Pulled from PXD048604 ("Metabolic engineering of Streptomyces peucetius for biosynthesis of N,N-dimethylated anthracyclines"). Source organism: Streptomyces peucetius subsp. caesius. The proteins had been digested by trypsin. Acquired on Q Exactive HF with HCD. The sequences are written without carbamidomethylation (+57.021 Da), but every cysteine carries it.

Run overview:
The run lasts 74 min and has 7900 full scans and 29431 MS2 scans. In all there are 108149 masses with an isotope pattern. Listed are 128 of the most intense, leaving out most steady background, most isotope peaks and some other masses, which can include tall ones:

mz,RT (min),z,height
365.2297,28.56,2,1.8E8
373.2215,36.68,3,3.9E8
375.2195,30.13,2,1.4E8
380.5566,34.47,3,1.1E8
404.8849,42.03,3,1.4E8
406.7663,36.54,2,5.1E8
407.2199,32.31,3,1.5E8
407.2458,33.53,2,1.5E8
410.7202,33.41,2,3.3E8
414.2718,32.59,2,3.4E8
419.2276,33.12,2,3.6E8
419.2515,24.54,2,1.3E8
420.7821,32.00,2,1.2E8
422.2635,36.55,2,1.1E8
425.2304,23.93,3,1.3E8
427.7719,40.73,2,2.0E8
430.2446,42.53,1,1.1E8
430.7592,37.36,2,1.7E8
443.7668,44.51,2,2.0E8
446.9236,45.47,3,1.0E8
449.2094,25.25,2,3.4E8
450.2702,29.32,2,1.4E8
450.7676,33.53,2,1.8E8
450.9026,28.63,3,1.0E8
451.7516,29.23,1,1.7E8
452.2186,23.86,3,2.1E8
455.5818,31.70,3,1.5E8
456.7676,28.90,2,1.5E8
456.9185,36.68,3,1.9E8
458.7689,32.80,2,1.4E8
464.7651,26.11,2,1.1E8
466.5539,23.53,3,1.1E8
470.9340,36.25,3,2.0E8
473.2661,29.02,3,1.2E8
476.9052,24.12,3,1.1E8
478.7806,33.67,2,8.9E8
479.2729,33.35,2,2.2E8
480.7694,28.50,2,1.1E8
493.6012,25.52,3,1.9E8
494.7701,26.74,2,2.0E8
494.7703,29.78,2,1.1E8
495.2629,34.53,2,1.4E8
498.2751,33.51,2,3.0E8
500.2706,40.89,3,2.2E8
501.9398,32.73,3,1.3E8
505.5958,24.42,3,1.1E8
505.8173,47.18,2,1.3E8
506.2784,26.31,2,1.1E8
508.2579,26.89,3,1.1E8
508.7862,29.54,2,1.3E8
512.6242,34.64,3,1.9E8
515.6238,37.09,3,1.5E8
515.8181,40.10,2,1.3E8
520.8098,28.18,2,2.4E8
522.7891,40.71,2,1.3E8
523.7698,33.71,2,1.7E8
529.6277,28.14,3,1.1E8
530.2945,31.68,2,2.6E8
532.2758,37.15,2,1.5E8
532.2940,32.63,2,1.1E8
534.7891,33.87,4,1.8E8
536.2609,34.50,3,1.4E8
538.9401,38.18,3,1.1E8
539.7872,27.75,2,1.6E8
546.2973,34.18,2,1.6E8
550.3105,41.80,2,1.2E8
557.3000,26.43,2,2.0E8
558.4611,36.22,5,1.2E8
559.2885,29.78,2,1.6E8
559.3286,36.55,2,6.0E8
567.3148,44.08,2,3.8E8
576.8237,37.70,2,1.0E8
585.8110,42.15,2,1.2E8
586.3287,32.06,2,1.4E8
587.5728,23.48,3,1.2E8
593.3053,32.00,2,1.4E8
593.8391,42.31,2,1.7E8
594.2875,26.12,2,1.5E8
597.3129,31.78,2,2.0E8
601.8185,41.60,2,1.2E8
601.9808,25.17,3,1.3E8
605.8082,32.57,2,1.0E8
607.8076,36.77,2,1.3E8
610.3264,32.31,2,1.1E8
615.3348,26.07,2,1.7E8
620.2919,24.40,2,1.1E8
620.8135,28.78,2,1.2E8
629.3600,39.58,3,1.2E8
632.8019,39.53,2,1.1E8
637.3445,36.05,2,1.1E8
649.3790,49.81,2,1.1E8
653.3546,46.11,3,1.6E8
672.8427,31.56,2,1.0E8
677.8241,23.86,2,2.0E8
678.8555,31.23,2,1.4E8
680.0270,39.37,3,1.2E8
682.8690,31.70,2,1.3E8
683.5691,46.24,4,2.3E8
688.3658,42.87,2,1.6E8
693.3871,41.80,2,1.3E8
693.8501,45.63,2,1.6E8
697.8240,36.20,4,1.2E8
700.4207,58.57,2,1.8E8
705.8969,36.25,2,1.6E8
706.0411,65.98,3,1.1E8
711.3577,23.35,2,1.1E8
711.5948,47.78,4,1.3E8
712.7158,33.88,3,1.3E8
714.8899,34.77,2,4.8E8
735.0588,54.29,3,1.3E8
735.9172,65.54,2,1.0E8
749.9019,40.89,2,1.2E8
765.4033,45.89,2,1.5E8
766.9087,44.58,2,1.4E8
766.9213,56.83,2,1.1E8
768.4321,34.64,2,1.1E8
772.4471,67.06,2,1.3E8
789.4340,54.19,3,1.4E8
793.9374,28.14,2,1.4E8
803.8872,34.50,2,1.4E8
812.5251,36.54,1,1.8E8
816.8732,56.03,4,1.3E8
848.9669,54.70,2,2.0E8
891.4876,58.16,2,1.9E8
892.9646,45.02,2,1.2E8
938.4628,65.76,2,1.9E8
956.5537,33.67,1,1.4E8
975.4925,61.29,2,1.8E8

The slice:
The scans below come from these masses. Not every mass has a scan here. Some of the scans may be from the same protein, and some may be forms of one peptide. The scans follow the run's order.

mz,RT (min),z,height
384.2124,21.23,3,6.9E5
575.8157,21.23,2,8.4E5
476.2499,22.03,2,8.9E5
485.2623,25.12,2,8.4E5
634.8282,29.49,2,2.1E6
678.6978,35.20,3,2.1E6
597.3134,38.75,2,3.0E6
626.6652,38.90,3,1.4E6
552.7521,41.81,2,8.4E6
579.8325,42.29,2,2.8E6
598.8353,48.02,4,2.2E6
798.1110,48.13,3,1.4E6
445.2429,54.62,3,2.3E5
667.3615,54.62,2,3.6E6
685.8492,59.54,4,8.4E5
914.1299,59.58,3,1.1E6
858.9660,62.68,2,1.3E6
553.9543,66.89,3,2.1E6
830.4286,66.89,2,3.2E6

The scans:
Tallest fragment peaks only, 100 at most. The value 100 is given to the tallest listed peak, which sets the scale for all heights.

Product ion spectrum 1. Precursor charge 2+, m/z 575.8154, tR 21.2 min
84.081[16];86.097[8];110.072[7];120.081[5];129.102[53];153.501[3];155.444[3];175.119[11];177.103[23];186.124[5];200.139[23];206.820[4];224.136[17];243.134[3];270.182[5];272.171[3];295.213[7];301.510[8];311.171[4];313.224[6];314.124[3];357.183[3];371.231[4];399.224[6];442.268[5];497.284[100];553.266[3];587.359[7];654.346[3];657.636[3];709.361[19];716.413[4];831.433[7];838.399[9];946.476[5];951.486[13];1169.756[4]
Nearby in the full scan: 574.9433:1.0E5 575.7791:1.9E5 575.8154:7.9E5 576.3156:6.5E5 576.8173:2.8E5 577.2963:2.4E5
Annotated peaks: {"175.12": "y1+ +R", "272.17": "y2+ +P", "497.28": "y5+ +PGA", "709.36": "y7+ +PD", "838.40": "y8+ +E", "951.49": "y9+ +I", "200.14": "b2+ +AK", "313.22": "b3+ +I", "442.27": "b4+ +E", "654.35": "b6+ +PD", "295.21": "b3-H2O+", "243.13": "internal-IE", "371.23": "internal-KIE", "84.08": "Imm-K-NH3", "86.10": "Imm-L/I"}
Best match: AKIEPDPGAPR (99%)

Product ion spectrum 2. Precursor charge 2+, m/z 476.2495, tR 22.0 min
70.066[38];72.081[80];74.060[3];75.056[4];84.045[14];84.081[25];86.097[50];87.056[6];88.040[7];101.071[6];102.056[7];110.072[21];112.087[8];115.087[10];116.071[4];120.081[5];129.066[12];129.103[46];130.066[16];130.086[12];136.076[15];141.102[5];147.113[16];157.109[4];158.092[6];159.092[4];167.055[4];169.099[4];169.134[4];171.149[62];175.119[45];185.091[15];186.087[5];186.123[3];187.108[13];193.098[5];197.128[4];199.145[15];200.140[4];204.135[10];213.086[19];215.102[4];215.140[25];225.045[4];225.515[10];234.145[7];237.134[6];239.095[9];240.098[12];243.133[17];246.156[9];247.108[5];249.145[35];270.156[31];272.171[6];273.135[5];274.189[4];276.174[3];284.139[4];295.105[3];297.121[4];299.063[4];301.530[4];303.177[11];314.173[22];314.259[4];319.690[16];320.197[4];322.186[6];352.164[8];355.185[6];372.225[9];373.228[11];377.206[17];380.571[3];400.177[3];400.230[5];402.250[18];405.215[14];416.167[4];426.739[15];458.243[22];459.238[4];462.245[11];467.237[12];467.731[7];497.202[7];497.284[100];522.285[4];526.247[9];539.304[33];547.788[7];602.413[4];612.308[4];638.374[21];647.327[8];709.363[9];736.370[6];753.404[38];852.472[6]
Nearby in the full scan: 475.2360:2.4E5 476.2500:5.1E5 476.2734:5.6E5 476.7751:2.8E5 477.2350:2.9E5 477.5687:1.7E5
Compared with scan 1, the neutral mass is about 199.13 Da lighter. The peaks in common include that scan's y1+, y2+, y5+ and y7+. Shifted by that mass: that scan's b4+ to 243.13 (b2+ here).
Annotated peaks: {"175.12": "y1+ +R", "272.17": "y2+ +P", "400.23": "y4+ +GA", "497.28": "y5+ +P", "249.15": "y5++", "612.31": "y6+ +D", "709.36": "y7+ +P", "355.19": "y7++", "243.13": "b2+ +IE", "157.11": "y1-H2O+", "158.09": "y1-NH3+", "215.14": "a2+", "467.73": "p-NH3++", "70.07": "Imm-P", "84.05": "Imm-E-H2O", "86.10": "Imm-L/I", "88.04": "Imm-D", "102.06": "Imm-E", "112.09": "Imm-R-NH3"}
Best match: IEPDPGAPR (99%)
Probable second peptide in the scan: VVDVHVQR, 2+, precursor 476.27. Ions: b2+ 199.15, y2+ 303.18, b3+ 314.17, y4+ 539.30, y5+ 638.37, y6+ 753.40, y7+ 852.47

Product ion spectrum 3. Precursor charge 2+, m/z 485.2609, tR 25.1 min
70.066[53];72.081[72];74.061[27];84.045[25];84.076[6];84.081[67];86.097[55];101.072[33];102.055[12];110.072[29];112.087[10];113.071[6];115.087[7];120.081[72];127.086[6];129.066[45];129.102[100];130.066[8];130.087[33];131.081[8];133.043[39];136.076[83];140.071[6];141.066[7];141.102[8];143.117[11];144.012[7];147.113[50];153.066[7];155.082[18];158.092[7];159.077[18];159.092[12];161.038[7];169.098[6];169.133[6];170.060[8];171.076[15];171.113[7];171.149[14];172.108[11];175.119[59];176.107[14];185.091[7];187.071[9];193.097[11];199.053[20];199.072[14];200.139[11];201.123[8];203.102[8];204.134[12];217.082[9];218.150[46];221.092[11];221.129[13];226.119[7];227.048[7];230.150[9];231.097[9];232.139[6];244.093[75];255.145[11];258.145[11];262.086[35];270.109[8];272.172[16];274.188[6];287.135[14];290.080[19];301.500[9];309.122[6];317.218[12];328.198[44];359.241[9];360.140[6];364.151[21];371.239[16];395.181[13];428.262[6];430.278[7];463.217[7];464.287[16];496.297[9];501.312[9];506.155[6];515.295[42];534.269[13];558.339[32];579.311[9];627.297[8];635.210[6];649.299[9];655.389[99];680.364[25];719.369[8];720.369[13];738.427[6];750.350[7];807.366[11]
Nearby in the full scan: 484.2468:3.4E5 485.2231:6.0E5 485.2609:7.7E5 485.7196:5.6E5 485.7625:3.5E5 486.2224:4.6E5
Annotated peaks: {"175.12": "y1+ +R", "359.24": "y3+ +AL", "430.28": "y4+ +A", "501.31": "y5+ +A", "558.34": "y6+ +G", "655.39": "y7+ +P", "328.20": "y7++", "129.07": "b2+ +GA", "244.09": "b3+ +D", "158.09": "y1-NH3+", "101.07": "a2+", "226.12": "internal-APG", "70.07": "Imm-P", "86.10": "Imm-L/I", "112.09": "Imm-R-NH3"}
Best match: GADAPGAAALR (99%)
Probable second peptide in the scan: CETDFVAK, 2+, precursor 485.22. Ions: y1+ 147.11, y2+ 218.15, b2+ 290.08, y3+ 317.22, y4+ 464.29, b4+ 506.16, y5+ 579.31, y6+ 680.36

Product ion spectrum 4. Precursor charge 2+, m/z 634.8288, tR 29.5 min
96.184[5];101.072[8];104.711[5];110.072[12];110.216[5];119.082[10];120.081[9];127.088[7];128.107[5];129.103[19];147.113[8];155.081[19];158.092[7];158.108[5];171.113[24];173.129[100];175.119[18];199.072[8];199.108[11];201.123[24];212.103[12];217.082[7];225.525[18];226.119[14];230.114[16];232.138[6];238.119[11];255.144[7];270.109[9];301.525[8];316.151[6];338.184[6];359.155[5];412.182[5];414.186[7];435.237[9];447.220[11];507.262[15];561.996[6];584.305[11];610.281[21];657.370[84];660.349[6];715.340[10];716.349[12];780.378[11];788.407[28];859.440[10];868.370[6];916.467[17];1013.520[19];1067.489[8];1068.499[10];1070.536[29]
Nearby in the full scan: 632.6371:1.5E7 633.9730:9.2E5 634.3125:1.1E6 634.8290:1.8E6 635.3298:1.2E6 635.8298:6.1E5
Annotated peaks: {"175.12": "y1+ +R", "657.37": "y6+", "788.41": "y7+ +M", "859.44": "y8+ +A", "916.47": "y9+ +G", "1013.52": "y10+ +P", "507.26": "y10++", "1070.54": "y11+ +G", "584.31": "y12++ +P", "199.11": "b2+ +TP", "158.09": "y1-NH3+", "238.12": "b3-H2O+", "171.11": "a2+", "212.10": "internal-GPG", "226.12": "internal-PGA", "101.07": "Imm-Q"}
Best match: TPGPGAMPSAQVR (99%)

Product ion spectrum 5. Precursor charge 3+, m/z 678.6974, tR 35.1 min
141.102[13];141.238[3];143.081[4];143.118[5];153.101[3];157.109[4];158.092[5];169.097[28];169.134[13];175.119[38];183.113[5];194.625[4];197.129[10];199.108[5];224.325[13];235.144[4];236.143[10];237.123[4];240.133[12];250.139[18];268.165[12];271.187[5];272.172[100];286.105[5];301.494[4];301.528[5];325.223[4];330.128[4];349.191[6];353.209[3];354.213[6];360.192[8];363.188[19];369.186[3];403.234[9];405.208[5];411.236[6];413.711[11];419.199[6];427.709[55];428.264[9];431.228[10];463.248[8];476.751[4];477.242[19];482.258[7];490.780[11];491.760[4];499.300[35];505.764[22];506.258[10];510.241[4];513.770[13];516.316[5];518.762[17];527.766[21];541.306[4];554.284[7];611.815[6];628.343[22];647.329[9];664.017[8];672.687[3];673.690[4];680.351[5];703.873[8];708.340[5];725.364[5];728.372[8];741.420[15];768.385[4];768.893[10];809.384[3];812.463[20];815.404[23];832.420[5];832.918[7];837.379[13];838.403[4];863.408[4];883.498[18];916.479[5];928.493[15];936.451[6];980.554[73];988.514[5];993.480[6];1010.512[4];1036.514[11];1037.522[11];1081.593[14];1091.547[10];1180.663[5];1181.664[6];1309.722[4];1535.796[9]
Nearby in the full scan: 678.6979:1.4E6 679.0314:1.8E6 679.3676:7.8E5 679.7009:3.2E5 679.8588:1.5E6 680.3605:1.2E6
Annotated peaks: {"175.12": "y1+ +R", "428.26": "y4+ +GPV", "499.30": "y5+ +A", "628.34": "y6+ +E", "741.42": "y7+ +L", "812.46": "y8+ +A", "883.50": "y9+ +A", "980.55": "y10+ +P", "490.78": "y10++", "1081.59": "y11+ +T", "541.31": "y11++", "1180.66": "y12+ +V", "1309.72": "y13+ +E", "832.92": "y16++ +EPE", "157.11": "b2++ +RR", "250.14": "b4++ +GE", "725.36": "b6+ +PE", "363.19": "b6++", "427.71": "b7++ +E", "477.24": "b8++ +V", "527.77": "b9++ +T", "611.82": "b11++ +PA", "647.33": "b12++ +A", "703.87": "b13++ +L", "1535.80": "b14+ +E", "768.39": "b14++", "832.42": "b16++ +AG", "158.09": "y1-NH3+", "354.21": "y3-NH3+", "411.24": "y4-NH3+", "482.26": "y10-NH3++", "353.21": "b3-NH3+", "708.34": "b6-NH3+", "837.38": "b7-NH3+", "419.20": "b7-NH3++", "936.45": "b8-NH3+", "1036.51": "b9-H2O+", "518.76": "b9-H2O++", "672.69": "p-H2O+++", "141.10": "internal-PA-CO", "143.08": "internal-AA", "169.10": "internal-PA", "169.13": "internal-PV-CO", "197.13": "internal-PV", "199.11": "internal-TP", "240.13": "internal-PAA", "1037.52": "b9-H2O+ 13C", "1181.66": "y12+ 13C"}
Best match: RRGEPEEVTPAALEAGPVR (99%)

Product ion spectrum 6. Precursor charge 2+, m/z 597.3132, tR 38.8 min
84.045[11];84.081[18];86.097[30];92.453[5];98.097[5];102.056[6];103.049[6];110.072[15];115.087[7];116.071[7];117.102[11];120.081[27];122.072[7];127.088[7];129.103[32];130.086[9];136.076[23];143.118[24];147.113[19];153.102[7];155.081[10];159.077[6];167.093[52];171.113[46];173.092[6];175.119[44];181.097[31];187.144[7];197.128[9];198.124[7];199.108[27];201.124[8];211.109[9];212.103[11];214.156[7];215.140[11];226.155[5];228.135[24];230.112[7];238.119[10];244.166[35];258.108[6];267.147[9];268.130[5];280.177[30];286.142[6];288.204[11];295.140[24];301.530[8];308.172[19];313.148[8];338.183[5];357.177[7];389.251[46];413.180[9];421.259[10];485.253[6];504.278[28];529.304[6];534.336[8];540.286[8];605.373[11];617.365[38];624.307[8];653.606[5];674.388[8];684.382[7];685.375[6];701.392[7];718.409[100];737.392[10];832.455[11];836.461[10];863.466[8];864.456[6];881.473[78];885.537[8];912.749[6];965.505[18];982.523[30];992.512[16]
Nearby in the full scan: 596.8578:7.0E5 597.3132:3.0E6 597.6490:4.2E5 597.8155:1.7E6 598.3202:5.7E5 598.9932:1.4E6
Annotated peaks: {"175.12": "y1+ +R", "288.20": "y2+ +L", "389.25": "y3+ +T", "504.28": "y4+ +D", "617.37": "y5+ +I", "718.41": "y6+ +T", "881.47": "y7+ +Y", "982.52": "y8+ +T", "540.29": "y9++ +P", "212.10": "b3+ +GGP", "313.15": "b4+ +T", "863.47": "y7-H2O+", "864.46": "y7-NH3+", "965.51": "y8-NH3+", "295.14": "b4-H2O+", "86.10": "Imm-L/I", "136.08": "Imm-Y"}
Best match: GGPTYTIDTLR (99%)

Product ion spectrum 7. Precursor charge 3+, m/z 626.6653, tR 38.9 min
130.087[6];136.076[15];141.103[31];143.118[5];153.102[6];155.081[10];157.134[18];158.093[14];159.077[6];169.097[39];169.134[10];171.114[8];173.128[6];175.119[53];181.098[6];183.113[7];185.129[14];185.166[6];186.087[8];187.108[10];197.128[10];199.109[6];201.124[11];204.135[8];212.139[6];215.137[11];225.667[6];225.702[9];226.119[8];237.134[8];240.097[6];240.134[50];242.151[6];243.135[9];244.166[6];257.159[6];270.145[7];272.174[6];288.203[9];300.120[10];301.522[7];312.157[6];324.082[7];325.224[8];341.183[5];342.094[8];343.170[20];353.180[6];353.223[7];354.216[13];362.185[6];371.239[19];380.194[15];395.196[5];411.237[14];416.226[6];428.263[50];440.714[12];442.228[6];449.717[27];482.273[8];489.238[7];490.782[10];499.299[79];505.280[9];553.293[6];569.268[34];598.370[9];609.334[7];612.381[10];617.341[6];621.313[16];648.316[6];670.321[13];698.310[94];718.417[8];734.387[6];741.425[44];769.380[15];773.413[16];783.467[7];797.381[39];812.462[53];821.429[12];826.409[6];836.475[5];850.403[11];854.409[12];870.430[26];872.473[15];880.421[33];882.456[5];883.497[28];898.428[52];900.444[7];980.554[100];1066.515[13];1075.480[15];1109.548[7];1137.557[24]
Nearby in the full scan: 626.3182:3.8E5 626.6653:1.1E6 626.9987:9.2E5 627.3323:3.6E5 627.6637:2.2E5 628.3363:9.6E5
Relative to scan 5, this peptide measures about 156.10 Da lighter. Shared peaks include scan 5's y1+, y4+, y5+, y7+, y8+, y9+, y10+ and y10++. Moved by the same mass, divided by the ion's charge: that scan's b6+ to 569.27 (b5+ here), b9++ to 449.72 (b8++ here).
Annotated peaks: {"175.12": "y1+ +R", "371.24": "y3+ +PV", "428.26": "y4+ +G", "499.30": "y5+ +A", "741.43": "y7+ +LE", "812.46": "y8+ +A", "883.50": "y9+ +A", "980.55": "y10+ +P", "490.78": "y10++", "343.17": "b3+ +RGE", "569.27": "b5+ +PE", "698.31": "b6+ +E", "797.38": "b7+ +V", "898.43": "b8+ +T", "449.72": "b8++", "1066.52": "b10+ +PA", "1137.56": "b11+ +A", "158.09": "y1-NH3+", "257.16": "y2-NH3+", "354.22": "y3-NH3+", "411.24": "y4-NH3+", "482.27": "y5-NH3+", "880.42": "b8-H2O+", "440.71": "b8-H2O++", "489.24": "b9-H2O++", "769.38": "a7+", "870.43": "a8+", "141.10": "internal-PA-CO", "155.08": "internal-GP", "157.13": "internal-AL-CO", "169.10": "internal-PA", "169.13": "internal-PV-CO", "171.11": "internal-TP-CO", "173.13": "internal-VT-CO", "181.10": "internal-TP-H2O", "183.11": "internal-VT-H2O", "185.13": "internal-AL", "197.13": "internal-PV", "199.11": "internal-TP", "201.12": "internal-VT", "215.14": "internal-LE-CO", "226.12": "internal-AGP", "240.13": "internal-PAA", "243.14": "internal-LE", "270.15": "internal-TPA", "341.18": "internal-TPAA"}
Best match: RGEPEEVTPAALEAGPVR (99%)

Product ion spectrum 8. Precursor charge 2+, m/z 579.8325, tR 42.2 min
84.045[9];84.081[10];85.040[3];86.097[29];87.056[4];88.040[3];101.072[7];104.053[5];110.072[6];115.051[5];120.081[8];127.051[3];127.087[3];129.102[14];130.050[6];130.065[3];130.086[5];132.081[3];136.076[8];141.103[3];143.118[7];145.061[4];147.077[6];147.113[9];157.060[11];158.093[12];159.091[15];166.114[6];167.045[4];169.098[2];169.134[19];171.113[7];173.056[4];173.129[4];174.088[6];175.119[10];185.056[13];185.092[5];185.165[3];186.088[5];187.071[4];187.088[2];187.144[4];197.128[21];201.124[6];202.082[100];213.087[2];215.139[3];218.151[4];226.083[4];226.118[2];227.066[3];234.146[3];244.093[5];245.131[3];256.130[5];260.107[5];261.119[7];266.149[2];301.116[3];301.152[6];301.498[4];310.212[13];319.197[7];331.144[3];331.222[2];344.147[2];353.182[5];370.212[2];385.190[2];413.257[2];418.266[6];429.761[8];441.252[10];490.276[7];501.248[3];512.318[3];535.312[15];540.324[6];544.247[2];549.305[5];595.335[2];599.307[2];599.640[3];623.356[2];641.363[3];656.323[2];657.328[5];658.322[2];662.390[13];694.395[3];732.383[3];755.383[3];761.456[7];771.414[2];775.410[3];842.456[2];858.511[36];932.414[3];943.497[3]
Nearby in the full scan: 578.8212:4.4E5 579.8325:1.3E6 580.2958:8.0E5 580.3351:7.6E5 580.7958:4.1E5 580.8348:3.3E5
Annotated peaks: {"147.11": "y1+ +K", "218.15": "y2+ +A", "319.20": "y3+ +T", "418.27": "y4+ +V", "549.31": "y5+ +M", "662.39": "y6+ +I", "761.46": "y7+ +V", "858.51": "y8+ +P", "429.76": "y8++", "202.08": "b2+ +SN", "301.15": "b3+ +V", "129.10": "y1-H2O+", "130.09": "y1-NH3+", "201.12": "y2-NH3+", "266.15": "y5-H2O++", "185.06": "b2-NH3+", "174.09": "a2+", "310.21": "internal-PVI", "441.25": "internal-PVIM", "540.32": "internal-PVIMV", "84.08": "Imm-K-NH3", "86.10": "Imm-L/I", "87.06": "Imm-N", "104.05": "Imm-M"}
Best match: SNVPVIMVTAK (99%)

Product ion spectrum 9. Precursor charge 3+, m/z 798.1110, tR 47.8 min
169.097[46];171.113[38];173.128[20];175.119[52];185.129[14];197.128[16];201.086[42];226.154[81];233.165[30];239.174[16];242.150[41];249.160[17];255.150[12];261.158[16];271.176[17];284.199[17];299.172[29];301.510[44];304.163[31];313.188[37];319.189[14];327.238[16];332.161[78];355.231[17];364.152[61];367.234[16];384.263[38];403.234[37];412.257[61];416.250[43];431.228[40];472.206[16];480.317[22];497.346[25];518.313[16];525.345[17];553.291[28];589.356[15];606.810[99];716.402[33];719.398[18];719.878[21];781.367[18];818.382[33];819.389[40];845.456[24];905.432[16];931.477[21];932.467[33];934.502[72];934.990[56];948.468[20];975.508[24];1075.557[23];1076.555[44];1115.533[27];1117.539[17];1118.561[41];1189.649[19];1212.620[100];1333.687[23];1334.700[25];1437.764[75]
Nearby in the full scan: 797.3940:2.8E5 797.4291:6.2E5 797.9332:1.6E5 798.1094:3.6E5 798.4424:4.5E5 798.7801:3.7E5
Annotated peaks: {"175.12": "y1+ +R", "553.29": "y5+", "1212.62": "y12+", "606.81": "y12++", "1437.76": "y14+ +PK", "934.50": "y18++", "171.11": "b2+ +AV", "284.20": "b3+ +L", "355.23": "b4+ +A", "412.26": "b5+ +G", "525.35": "b6+ +I", "327.24": "a4+", "384.26": "a5+", "497.35": "a6+", "242.15": "internal-LAG", "332.16": "internal-PAY", "431.23": "internal-PAYV"}
Best match: AVLAGIPAYVPKPPAPPAEGPSHR (90%)

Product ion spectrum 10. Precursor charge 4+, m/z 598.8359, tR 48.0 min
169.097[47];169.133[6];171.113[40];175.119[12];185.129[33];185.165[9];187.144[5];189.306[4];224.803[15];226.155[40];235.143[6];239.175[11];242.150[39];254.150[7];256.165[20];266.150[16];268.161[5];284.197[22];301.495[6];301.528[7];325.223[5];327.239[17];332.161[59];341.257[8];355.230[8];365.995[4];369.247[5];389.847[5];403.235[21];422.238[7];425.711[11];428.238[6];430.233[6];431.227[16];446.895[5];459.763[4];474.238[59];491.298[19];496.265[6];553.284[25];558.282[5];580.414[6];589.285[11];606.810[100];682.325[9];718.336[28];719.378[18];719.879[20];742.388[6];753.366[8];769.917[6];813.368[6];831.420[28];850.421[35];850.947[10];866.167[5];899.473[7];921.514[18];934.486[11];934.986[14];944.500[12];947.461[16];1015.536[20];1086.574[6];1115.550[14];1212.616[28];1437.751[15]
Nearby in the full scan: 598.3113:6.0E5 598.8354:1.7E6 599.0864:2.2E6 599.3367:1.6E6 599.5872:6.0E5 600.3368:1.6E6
Same neutral mass as scan 9, at another charge and at about the same time. Shared peaks include that scan's b3+, b4+, y1+, y5+, y12+, y12++, y14+ and y18++.
Annotated peaks: {"175.12": "y1+ +R", "496.27": "y4+ +PSH", "553.28": "y5+ +G", "682.33": "y6+ +E", "753.37": "y7+ +A", "850.42": "y8+ +P", "425.71": "y8++", "947.46": "y9+ +P", "474.24": "y9++", "1115.55": "y11+ +PA", "558.28": "y11++", "1212.62": "y12+ +P", "606.81": "y12++", "1437.75": "y14+ +PK", "719.38": "y14++", "934.49": "y18++", "171.11": "b2+ +AV", "284.20": "b3+ +L", "355.23": "b4+ +A", "327.24": "a4+", "242.15": "internal-LAG", "266.15": "internal-PPA", "325.22": "internal-VPK", "332.16": "internal-PAY", "431.23": "internal-PAYV", "491.30": "internal-PKPPA", "719.88": "y14++ 13C", "934.99": "y18++ 13C"}
Best match: AVLAGIPAYVPKPPAPPAEGPSHR (99%)

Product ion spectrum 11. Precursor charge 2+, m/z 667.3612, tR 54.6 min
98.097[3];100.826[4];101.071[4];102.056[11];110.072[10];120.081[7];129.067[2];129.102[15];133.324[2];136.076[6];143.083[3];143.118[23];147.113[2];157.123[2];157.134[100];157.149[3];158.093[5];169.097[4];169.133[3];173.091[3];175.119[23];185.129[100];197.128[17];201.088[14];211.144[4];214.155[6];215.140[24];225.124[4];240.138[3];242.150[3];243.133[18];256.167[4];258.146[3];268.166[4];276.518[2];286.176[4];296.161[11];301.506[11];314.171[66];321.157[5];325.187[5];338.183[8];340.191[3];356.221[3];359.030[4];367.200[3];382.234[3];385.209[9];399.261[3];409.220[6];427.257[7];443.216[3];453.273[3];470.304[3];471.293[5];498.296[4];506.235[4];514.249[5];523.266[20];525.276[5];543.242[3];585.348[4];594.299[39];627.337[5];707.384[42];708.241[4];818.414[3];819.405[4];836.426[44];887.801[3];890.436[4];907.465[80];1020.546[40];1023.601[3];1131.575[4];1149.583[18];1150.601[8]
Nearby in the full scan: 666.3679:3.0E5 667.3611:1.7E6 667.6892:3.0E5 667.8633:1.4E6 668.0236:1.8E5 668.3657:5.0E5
Annotated peaks: {"175.12": "y1+ +R", "338.18": "y2+ +Y", "409.22": "y3+ +A", "523.27": "y4+ +N", "594.30": "y5+ +A", "707.38": "y6+ +L", "836.43": "y7+ +E", "907.47": "y8+ +A", "1020.55": "y9+ +I", "1149.58": "y10+ +E", "185.13": "b2+ +AL", "314.17": "b3+ +E", "427.26": "b4+ +I", "498.30": "b5+ +A", "627.34": "b6+ +E", "158.09": "y1-NH3+", "321.16": "y2-NH3+", "506.24": "y4-NH3+", "818.41": "y7-H2O+", "819.41": "y7-NH3+", "890.44": "y8-NH3+", "1131.58": "y10-H2O+", "296.16": "b3-H2O+", "157.13": "a2+", "286.18": "a3+", "399.26": "a4+", "173.09": "internal-AE-CO", "201.09": "internal-AE", "215.14": "internal-LE-CO", "225.12": "internal-LE-H2O", "243.13": "internal-LE", "356.22": "internal-LEI", "385.21": "internal-AELA", "443.22": "internal-EIAE", "102.06": "Imm-E", "136.08": "Imm-Y"}
Best match: ALEIAELANAYR (99%)

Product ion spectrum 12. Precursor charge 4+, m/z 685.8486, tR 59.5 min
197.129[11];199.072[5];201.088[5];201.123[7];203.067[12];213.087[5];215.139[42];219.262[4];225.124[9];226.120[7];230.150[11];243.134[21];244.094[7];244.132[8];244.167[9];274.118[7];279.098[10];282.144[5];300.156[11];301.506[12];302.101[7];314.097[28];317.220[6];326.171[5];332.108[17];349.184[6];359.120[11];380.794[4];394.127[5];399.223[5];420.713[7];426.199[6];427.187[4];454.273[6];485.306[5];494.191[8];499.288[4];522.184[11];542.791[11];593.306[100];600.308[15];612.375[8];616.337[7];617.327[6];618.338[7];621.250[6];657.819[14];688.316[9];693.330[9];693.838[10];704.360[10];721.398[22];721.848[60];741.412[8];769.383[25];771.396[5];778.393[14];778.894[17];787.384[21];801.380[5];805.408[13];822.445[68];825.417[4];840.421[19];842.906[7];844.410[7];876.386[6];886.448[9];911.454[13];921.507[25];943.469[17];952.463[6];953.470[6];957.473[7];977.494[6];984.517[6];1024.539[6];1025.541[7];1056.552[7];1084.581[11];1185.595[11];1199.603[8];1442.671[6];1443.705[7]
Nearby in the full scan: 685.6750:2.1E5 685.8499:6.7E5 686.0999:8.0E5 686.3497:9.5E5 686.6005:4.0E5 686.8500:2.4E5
Annotated peaks: {"349.18": "y3+ +SSR", "593.31": "y5+ +PF", "721.40": "y6+ +K", "822.45": "y7+ +T", "921.51": "y8+ +V", "1084.58": "y9+ +Y", "542.79": "y9++", "1199.60": "y10+ +D", "600.31": "y10++", "657.82": "y11++ +D", "693.33": "y12++ +A", "1442.67": "y13+ +G", "721.85": "y13++", "778.39": "y14++ +I", "842.91": "y15++ +E", "977.49": "y18++ +VGL", "203.07": "b2+ +DS", "332.11": "b3+ +E", "688.32": "b6+ +IDK", "787.38": "b7+ +V", "886.45": "b8+ +V", "943.47": "b9+ +G", "1056.55": "b10+ +L", "1185.60": "b11+ +E", "771.40": "b15++", "704.36": "y6-NH3+", "805.41": "y7-NH3+", "314.10": "b3-H2O+", "427.19": "b4-H2O+", "769.38": "b7-H2O+", "201.12": "internal-VT", "215.14": "internal-EI-CO", "225.12": "internal-EI-H2O", "230.15": "internal-TK", "243.13": "internal-EI", "244.09": "internal-GAD", "279.10": "internal-DY", "282.14": "internal-GLE-H2O", "300.16": "internal-GLE", "359.12": "internal-GADD", "399.22": "internal-VGLE", "778.89": "y14++ 13C"}
Best match: DSEIDKVVGLEIGADDYVTKPFSSR (99%)

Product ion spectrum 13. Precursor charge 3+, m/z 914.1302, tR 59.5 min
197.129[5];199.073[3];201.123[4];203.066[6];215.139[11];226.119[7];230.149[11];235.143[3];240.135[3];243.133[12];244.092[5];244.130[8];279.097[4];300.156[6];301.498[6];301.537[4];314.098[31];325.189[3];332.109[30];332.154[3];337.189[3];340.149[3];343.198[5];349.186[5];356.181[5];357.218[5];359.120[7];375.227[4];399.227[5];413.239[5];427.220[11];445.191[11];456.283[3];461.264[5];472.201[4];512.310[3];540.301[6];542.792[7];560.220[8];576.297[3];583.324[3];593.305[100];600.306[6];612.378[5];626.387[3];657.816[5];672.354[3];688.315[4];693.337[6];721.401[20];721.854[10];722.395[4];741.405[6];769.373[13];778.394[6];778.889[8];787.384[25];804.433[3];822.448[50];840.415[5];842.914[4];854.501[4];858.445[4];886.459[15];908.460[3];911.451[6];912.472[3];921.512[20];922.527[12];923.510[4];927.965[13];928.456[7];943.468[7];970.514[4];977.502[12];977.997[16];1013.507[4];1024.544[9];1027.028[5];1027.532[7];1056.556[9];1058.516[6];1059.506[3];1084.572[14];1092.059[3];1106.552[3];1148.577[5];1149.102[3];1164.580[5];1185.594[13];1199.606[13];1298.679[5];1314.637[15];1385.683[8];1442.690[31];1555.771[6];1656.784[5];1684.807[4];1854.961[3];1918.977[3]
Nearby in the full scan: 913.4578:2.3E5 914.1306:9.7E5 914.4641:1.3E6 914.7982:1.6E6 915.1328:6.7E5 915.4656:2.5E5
Same neutral mass as scan 12, in a different charge state and at about the same time. The peaks in common include scan 12's y10++, y11++, y12++, y13+, y13++, y14++, y15++ and y18++.
Annotated peaks: {"349.19": "y3+ +SSR", "593.31": "y5+ +PF", "721.40": "y6+ +K", "822.45": "y7+ +T", "921.51": "y8+ +V", "461.26": "y8++", "1084.57": "y9+ +Y", "542.79": "y9++", "1199.61": "y10+ +D", "600.31": "y10++", "1314.64": "y11+ +D", "657.82": "y11++", "1385.68": "y12+ +A", "693.34": "y12++", "1442.69": "y13+ +G", "721.85": "y13++", "1555.77": "y14+ +I", "778.39": "y14++", "1684.81": "y15+ +E", "842.91": "y15++", "927.97": "y17++ +GL", "977.50": "y18++ +V", "1027.03": "y19++ +V", "1148.58": "y21++ +DK", "203.07": "b2+ +DS", "332.11": "b3+ +E", "445.19": "b4+ +I", "560.22": "b5+ +D", "688.32": "b6+ +K", "787.38": "b7+ +V", "886.46": "b8+ +V", "943.47": "b9+ +G", "1056.56": "b10+ +L", "1185.59": "b11+ +E", "1298.68": "b12+ +I", "1656.78": "b16+", "332.15": "y3-NH3+", "804.43": "y7-H2O+", "314.10": "b3-H2O+", "769.37": "b7-H2O+", "908.46": "p-NH3+++", "201.12": "internal-VT", "215.14": "internal-EI-CO", "230.15": "internal-TK", "243.13": "internal-EI", "244.09": "internal-GAD", "244.13": "internal-DK", "279.10": "internal-DY", "300.16": "internal-GLE", "343.20": "internal-DKV", "359.12": "internal-GADD", "399.23": "internal-VGLE", "413.24": "internal-GLEI", "456.28": "internal-IDKV", "778.89": "y14++ 13C", "978.00": "y18++ 13C", "1027.53": "y19++ 13C"}
Best match: DSEIDKVVGLEIGADDYVTKPFSSR (99%)

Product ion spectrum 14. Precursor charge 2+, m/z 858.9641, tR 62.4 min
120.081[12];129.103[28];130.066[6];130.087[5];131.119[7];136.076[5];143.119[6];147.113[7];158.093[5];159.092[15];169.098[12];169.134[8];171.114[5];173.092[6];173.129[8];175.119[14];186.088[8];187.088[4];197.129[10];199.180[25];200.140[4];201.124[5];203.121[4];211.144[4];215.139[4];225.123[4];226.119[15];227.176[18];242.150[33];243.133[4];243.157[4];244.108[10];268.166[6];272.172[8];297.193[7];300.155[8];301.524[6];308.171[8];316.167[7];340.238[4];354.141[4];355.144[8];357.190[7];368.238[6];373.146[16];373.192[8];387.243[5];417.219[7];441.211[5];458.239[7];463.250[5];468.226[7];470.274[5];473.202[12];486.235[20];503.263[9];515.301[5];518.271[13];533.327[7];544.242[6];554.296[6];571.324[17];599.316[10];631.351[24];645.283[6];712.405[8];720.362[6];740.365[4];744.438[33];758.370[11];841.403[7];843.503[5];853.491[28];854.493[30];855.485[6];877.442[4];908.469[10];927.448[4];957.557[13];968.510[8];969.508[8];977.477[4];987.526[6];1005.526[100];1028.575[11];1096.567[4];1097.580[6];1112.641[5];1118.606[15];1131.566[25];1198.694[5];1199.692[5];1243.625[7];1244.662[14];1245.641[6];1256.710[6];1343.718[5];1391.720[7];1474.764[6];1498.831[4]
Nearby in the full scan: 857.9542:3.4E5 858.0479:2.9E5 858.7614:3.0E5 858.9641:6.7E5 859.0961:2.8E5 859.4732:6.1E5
Annotated peaks: {"147.11": "y1+ +K", "533.33": "y5+", "908.47": "y8+ +PYD", "1005.53": "y9+ +P", "503.26": "y9++", "1118.61": "y10+ +I", "227.18": "b2+ +IL", "599.32": "b5+ +EGW", "712.41": "b6+ +I", "129.10": "y1-H2O+", "130.09": "y1-NH3+", "987.53": "y9-H2O+", "1343.72": "y12-H2O+", "199.18": "a2+", "571.32": "a5+", "300.16": "internal-LEG", "357.19": "internal-GWI", "473.20": "internal-PPYD", "486.24": "internal-LEGW", "544.24": "internal-PPYDA", "645.28": "internal-PPYDAT", "136.08": "Imm-Y", "159.09": "Imm-W"}
Best match: ILEGWIPPYDATLTK (45%) / ILEGWLPPYDATLTK (45%)
The I/L forms fit the peaks equally well.

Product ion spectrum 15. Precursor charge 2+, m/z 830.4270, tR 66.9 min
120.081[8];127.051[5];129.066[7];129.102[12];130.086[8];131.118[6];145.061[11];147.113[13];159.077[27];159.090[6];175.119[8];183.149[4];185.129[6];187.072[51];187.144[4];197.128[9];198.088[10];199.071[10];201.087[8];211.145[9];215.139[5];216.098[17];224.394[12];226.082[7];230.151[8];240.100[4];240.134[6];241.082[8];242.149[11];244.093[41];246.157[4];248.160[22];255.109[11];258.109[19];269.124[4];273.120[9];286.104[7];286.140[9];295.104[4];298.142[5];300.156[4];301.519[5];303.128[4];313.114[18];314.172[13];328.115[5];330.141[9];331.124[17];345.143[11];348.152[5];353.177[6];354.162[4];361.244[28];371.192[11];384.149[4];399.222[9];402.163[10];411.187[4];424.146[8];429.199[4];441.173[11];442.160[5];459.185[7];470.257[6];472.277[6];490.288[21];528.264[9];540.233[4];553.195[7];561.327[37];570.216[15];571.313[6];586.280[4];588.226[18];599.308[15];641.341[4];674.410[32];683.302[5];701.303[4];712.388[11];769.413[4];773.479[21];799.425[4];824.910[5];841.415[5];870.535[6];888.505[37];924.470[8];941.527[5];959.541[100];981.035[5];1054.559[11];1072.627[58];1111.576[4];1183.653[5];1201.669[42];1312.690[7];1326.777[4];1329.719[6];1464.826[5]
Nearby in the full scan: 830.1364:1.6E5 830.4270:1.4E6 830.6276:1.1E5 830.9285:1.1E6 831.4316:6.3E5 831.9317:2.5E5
Annotated peaks: {"147.11": "y1+ +K", "248.16": "y2+ +T", "361.24": "y3+ +L", "490.29": "y4+ +E", "561.33": "y5+ +A", "674.41": "y6+ +L", "773.48": "y7+ +V", "888.51": "y8+ +D", "959.54": "y9+ +A", "1072.63": "y10+ +I", "1201.67": "y11+ +E", "1329.72": "y12+ +Q", "187.07": "b2+ +DA", "244.09": "b3+ +G", "331.12": "b4+ +S", "459.19": "b5+ +Q", "588.23": "b6+ +E", "129.10": "y1-H2O+", "130.09": "y1-NH3+", "230.15": "y2-H2O+", "472.28": "y4-H2O+", "941.53": "y9-H2O+", "1183.65": "y11-H2O+", "1312.69": "y12-NH3+", "226.08": "b3-H2O+", "313.11": "b4-H2O+", "441.17": "b5-H2O+", "442.16": "b5-NH3+", "570.22": "b6-H2O+", "683.30": "b7-H2O+", "159.08": "a2+", "216.10": "a3+", "303.13": "a4+", "127.05": "internal-GS-H2O", "129.07": "internal-AG", "145.06": "internal-GS", "185.13": "internal-IA", "187.14": "internal-LT-CO", "197.13": "internal-LT-H2O", "201.09": "internal-AE", "215.14": "internal-LT", "240.10": "internal-QE-H2O", "255.11": "internal-GSQ-H2O", "258.11": "internal-QE", "273.12": "internal-GSQ", "286.14": "internal-ADV", "300.16": "internal-IAD", "314.17": "internal-EIA", "345.14": "internal-SQE", "371.19": "internal-QEI", "399.22": "internal-IADV", "402.16": "internal-GSQE", "429.20": "internal-EIAD"}
Best match: DAGSQEIADVLAELTK (99%)

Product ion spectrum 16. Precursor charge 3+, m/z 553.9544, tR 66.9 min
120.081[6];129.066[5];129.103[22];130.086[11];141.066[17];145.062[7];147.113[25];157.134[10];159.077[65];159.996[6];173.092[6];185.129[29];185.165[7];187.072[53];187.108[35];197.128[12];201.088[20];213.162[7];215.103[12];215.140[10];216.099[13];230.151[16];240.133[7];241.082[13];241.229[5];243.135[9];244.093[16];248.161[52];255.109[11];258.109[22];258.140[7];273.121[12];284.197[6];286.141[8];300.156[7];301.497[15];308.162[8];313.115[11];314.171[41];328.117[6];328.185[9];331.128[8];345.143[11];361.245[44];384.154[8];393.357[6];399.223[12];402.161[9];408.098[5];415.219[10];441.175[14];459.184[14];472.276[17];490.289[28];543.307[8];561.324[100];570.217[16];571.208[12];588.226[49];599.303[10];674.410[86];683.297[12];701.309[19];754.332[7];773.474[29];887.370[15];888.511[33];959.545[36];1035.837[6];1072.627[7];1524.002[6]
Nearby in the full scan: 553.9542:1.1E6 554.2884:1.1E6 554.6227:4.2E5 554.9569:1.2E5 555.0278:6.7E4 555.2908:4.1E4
The same neutral mass as scan 15, in a different charge state and at about the same time. The peaks in common include scan 15's y3+, y4+, y5+, y6+, y7+, y8+, y9+ and y10+.
Annotated peaks: {"147.11": "y1+ +K", "248.16": "y2+ +T", "361.25": "y3+ +L", "490.29": "y4+ +E", "561.32": "y5+ +A", "674.41": "y6+ +L", "773.47": "y7+ +V", "888.51": "y8+ +D", "959.55": "y9+ +A", "1072.63": "y10+ +I", "187.07": "b2+ +DA", "244.09": "b3+ +G", "331.13": "b4+ +S", "459.18": "b5+ +Q", "588.23": "b6+ +E", "701.31": "b7+ +I", "887.37": "b9+ +AD", "129.10": "y1-H2O+", "130.09": "y1-NH3+", "230.15": "y2-H2O+", "472.28": "y4-H2O+", "543.31": "y5-H2O+", "313.12": "b4-H2O+", "441.18": "b5-H2O+", "570.22": "b6-H2O+", "571.21": "b6-NH3+", "683.30": "b7-H2O+", "754.33": "b8-H2O+", "159.08": "a2+", "216.10": "a3+", "129.07": "internal-AG", "145.06": "internal-GS", "157.13": "internal-IA-CO", "173.09": "internal-AE-CO", "185.13": "internal-IA", "185.17": "internal-VL-CO", "187.11": "internal-DV-CO", "197.13": "internal-LT-H2O", "201.09": "internal-AE", "213.16": "internal-VL", "215.10": "internal-DV", "215.14": "internal-LT", "243.14": "internal-EI", "255.11": "internal-GSQ-H2O", "258.11": "internal-QE", "273.12": "internal-GSQ", "284.20": "internal-VLA", "286.14": "internal-ADV", "300.16": "internal-IAD", "314.17": "internal-EIA", "328.19": "internal-DVL", "345.14": "internal-SQE", "399.22": "internal-IADV", "402.16": "internal-GSQE", "415.22": "internal-AELT"}
Best match: DAGSQEIADVLAELTK (99%)

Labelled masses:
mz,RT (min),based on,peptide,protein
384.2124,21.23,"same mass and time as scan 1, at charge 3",AKIEPDPGAPR,Sensory transduction protein RegX3 (A0ABY6I7Q9)
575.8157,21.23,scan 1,AKIEPDPGAPR,Sensory transduction protein RegX3 (A0ABY6I7Q9)
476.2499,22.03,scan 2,IEPDPGAPR,Sensory transduction protein RegX3 (A0ABY6I7Q9)
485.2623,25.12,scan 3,GADAPGAAALR,-
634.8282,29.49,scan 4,TPGPGAMPSAQVR,-
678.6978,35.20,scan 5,RRGEPEEVTPAALEAGPVR,Sensory transduction protein RegX3 (A0ABY6I7Q9)
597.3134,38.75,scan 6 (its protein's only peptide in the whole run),GGPTYTIDTLR,nadD (rests on one peptide)
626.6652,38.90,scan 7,RGEPEEVTPAALEAGPVR,Sensory transduction protein RegX3 (A0ABY6I7Q9)
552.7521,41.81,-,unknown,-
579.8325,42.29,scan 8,SNVPVIMVTAK,Sensory transduction protein RegX3 (A0ABY6I7Q9)
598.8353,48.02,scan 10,AVLAGIPAYVPKPPAPPAEGPSHR,-
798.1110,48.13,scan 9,AVLAGIPAYVPKPPAPPAEGPSHR,-
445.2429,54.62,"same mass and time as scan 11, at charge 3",ALEIAELANAYR,-
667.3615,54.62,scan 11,ALEIAELANAYR,-
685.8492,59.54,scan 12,DSEIDKVVGLEIGADDYVTKPFSSR,Sensory transduction protein RegX3 (A0ABY6I7Q9)
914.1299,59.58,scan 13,DSEIDKVVGLEIGADDYVTKPFSSR,Sensory transduction protein RegX3 (A0ABY6I7Q9)
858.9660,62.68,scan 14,ILEGWIPPYDATLTK (I or L uncertain),-
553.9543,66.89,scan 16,DAGSQEIADVLAELTK,-
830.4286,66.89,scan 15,DAGSQEIADVLAELTK,-

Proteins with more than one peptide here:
- Scans 1, 2, 5, 7, 8, 12 and 13: 6 peptides of Sensory transduction protein RegX3 (OGH68_16630, A0ABY6I7Q9). These scans cover residues 71-106, 118-136 and 202-212 of its 226 residues.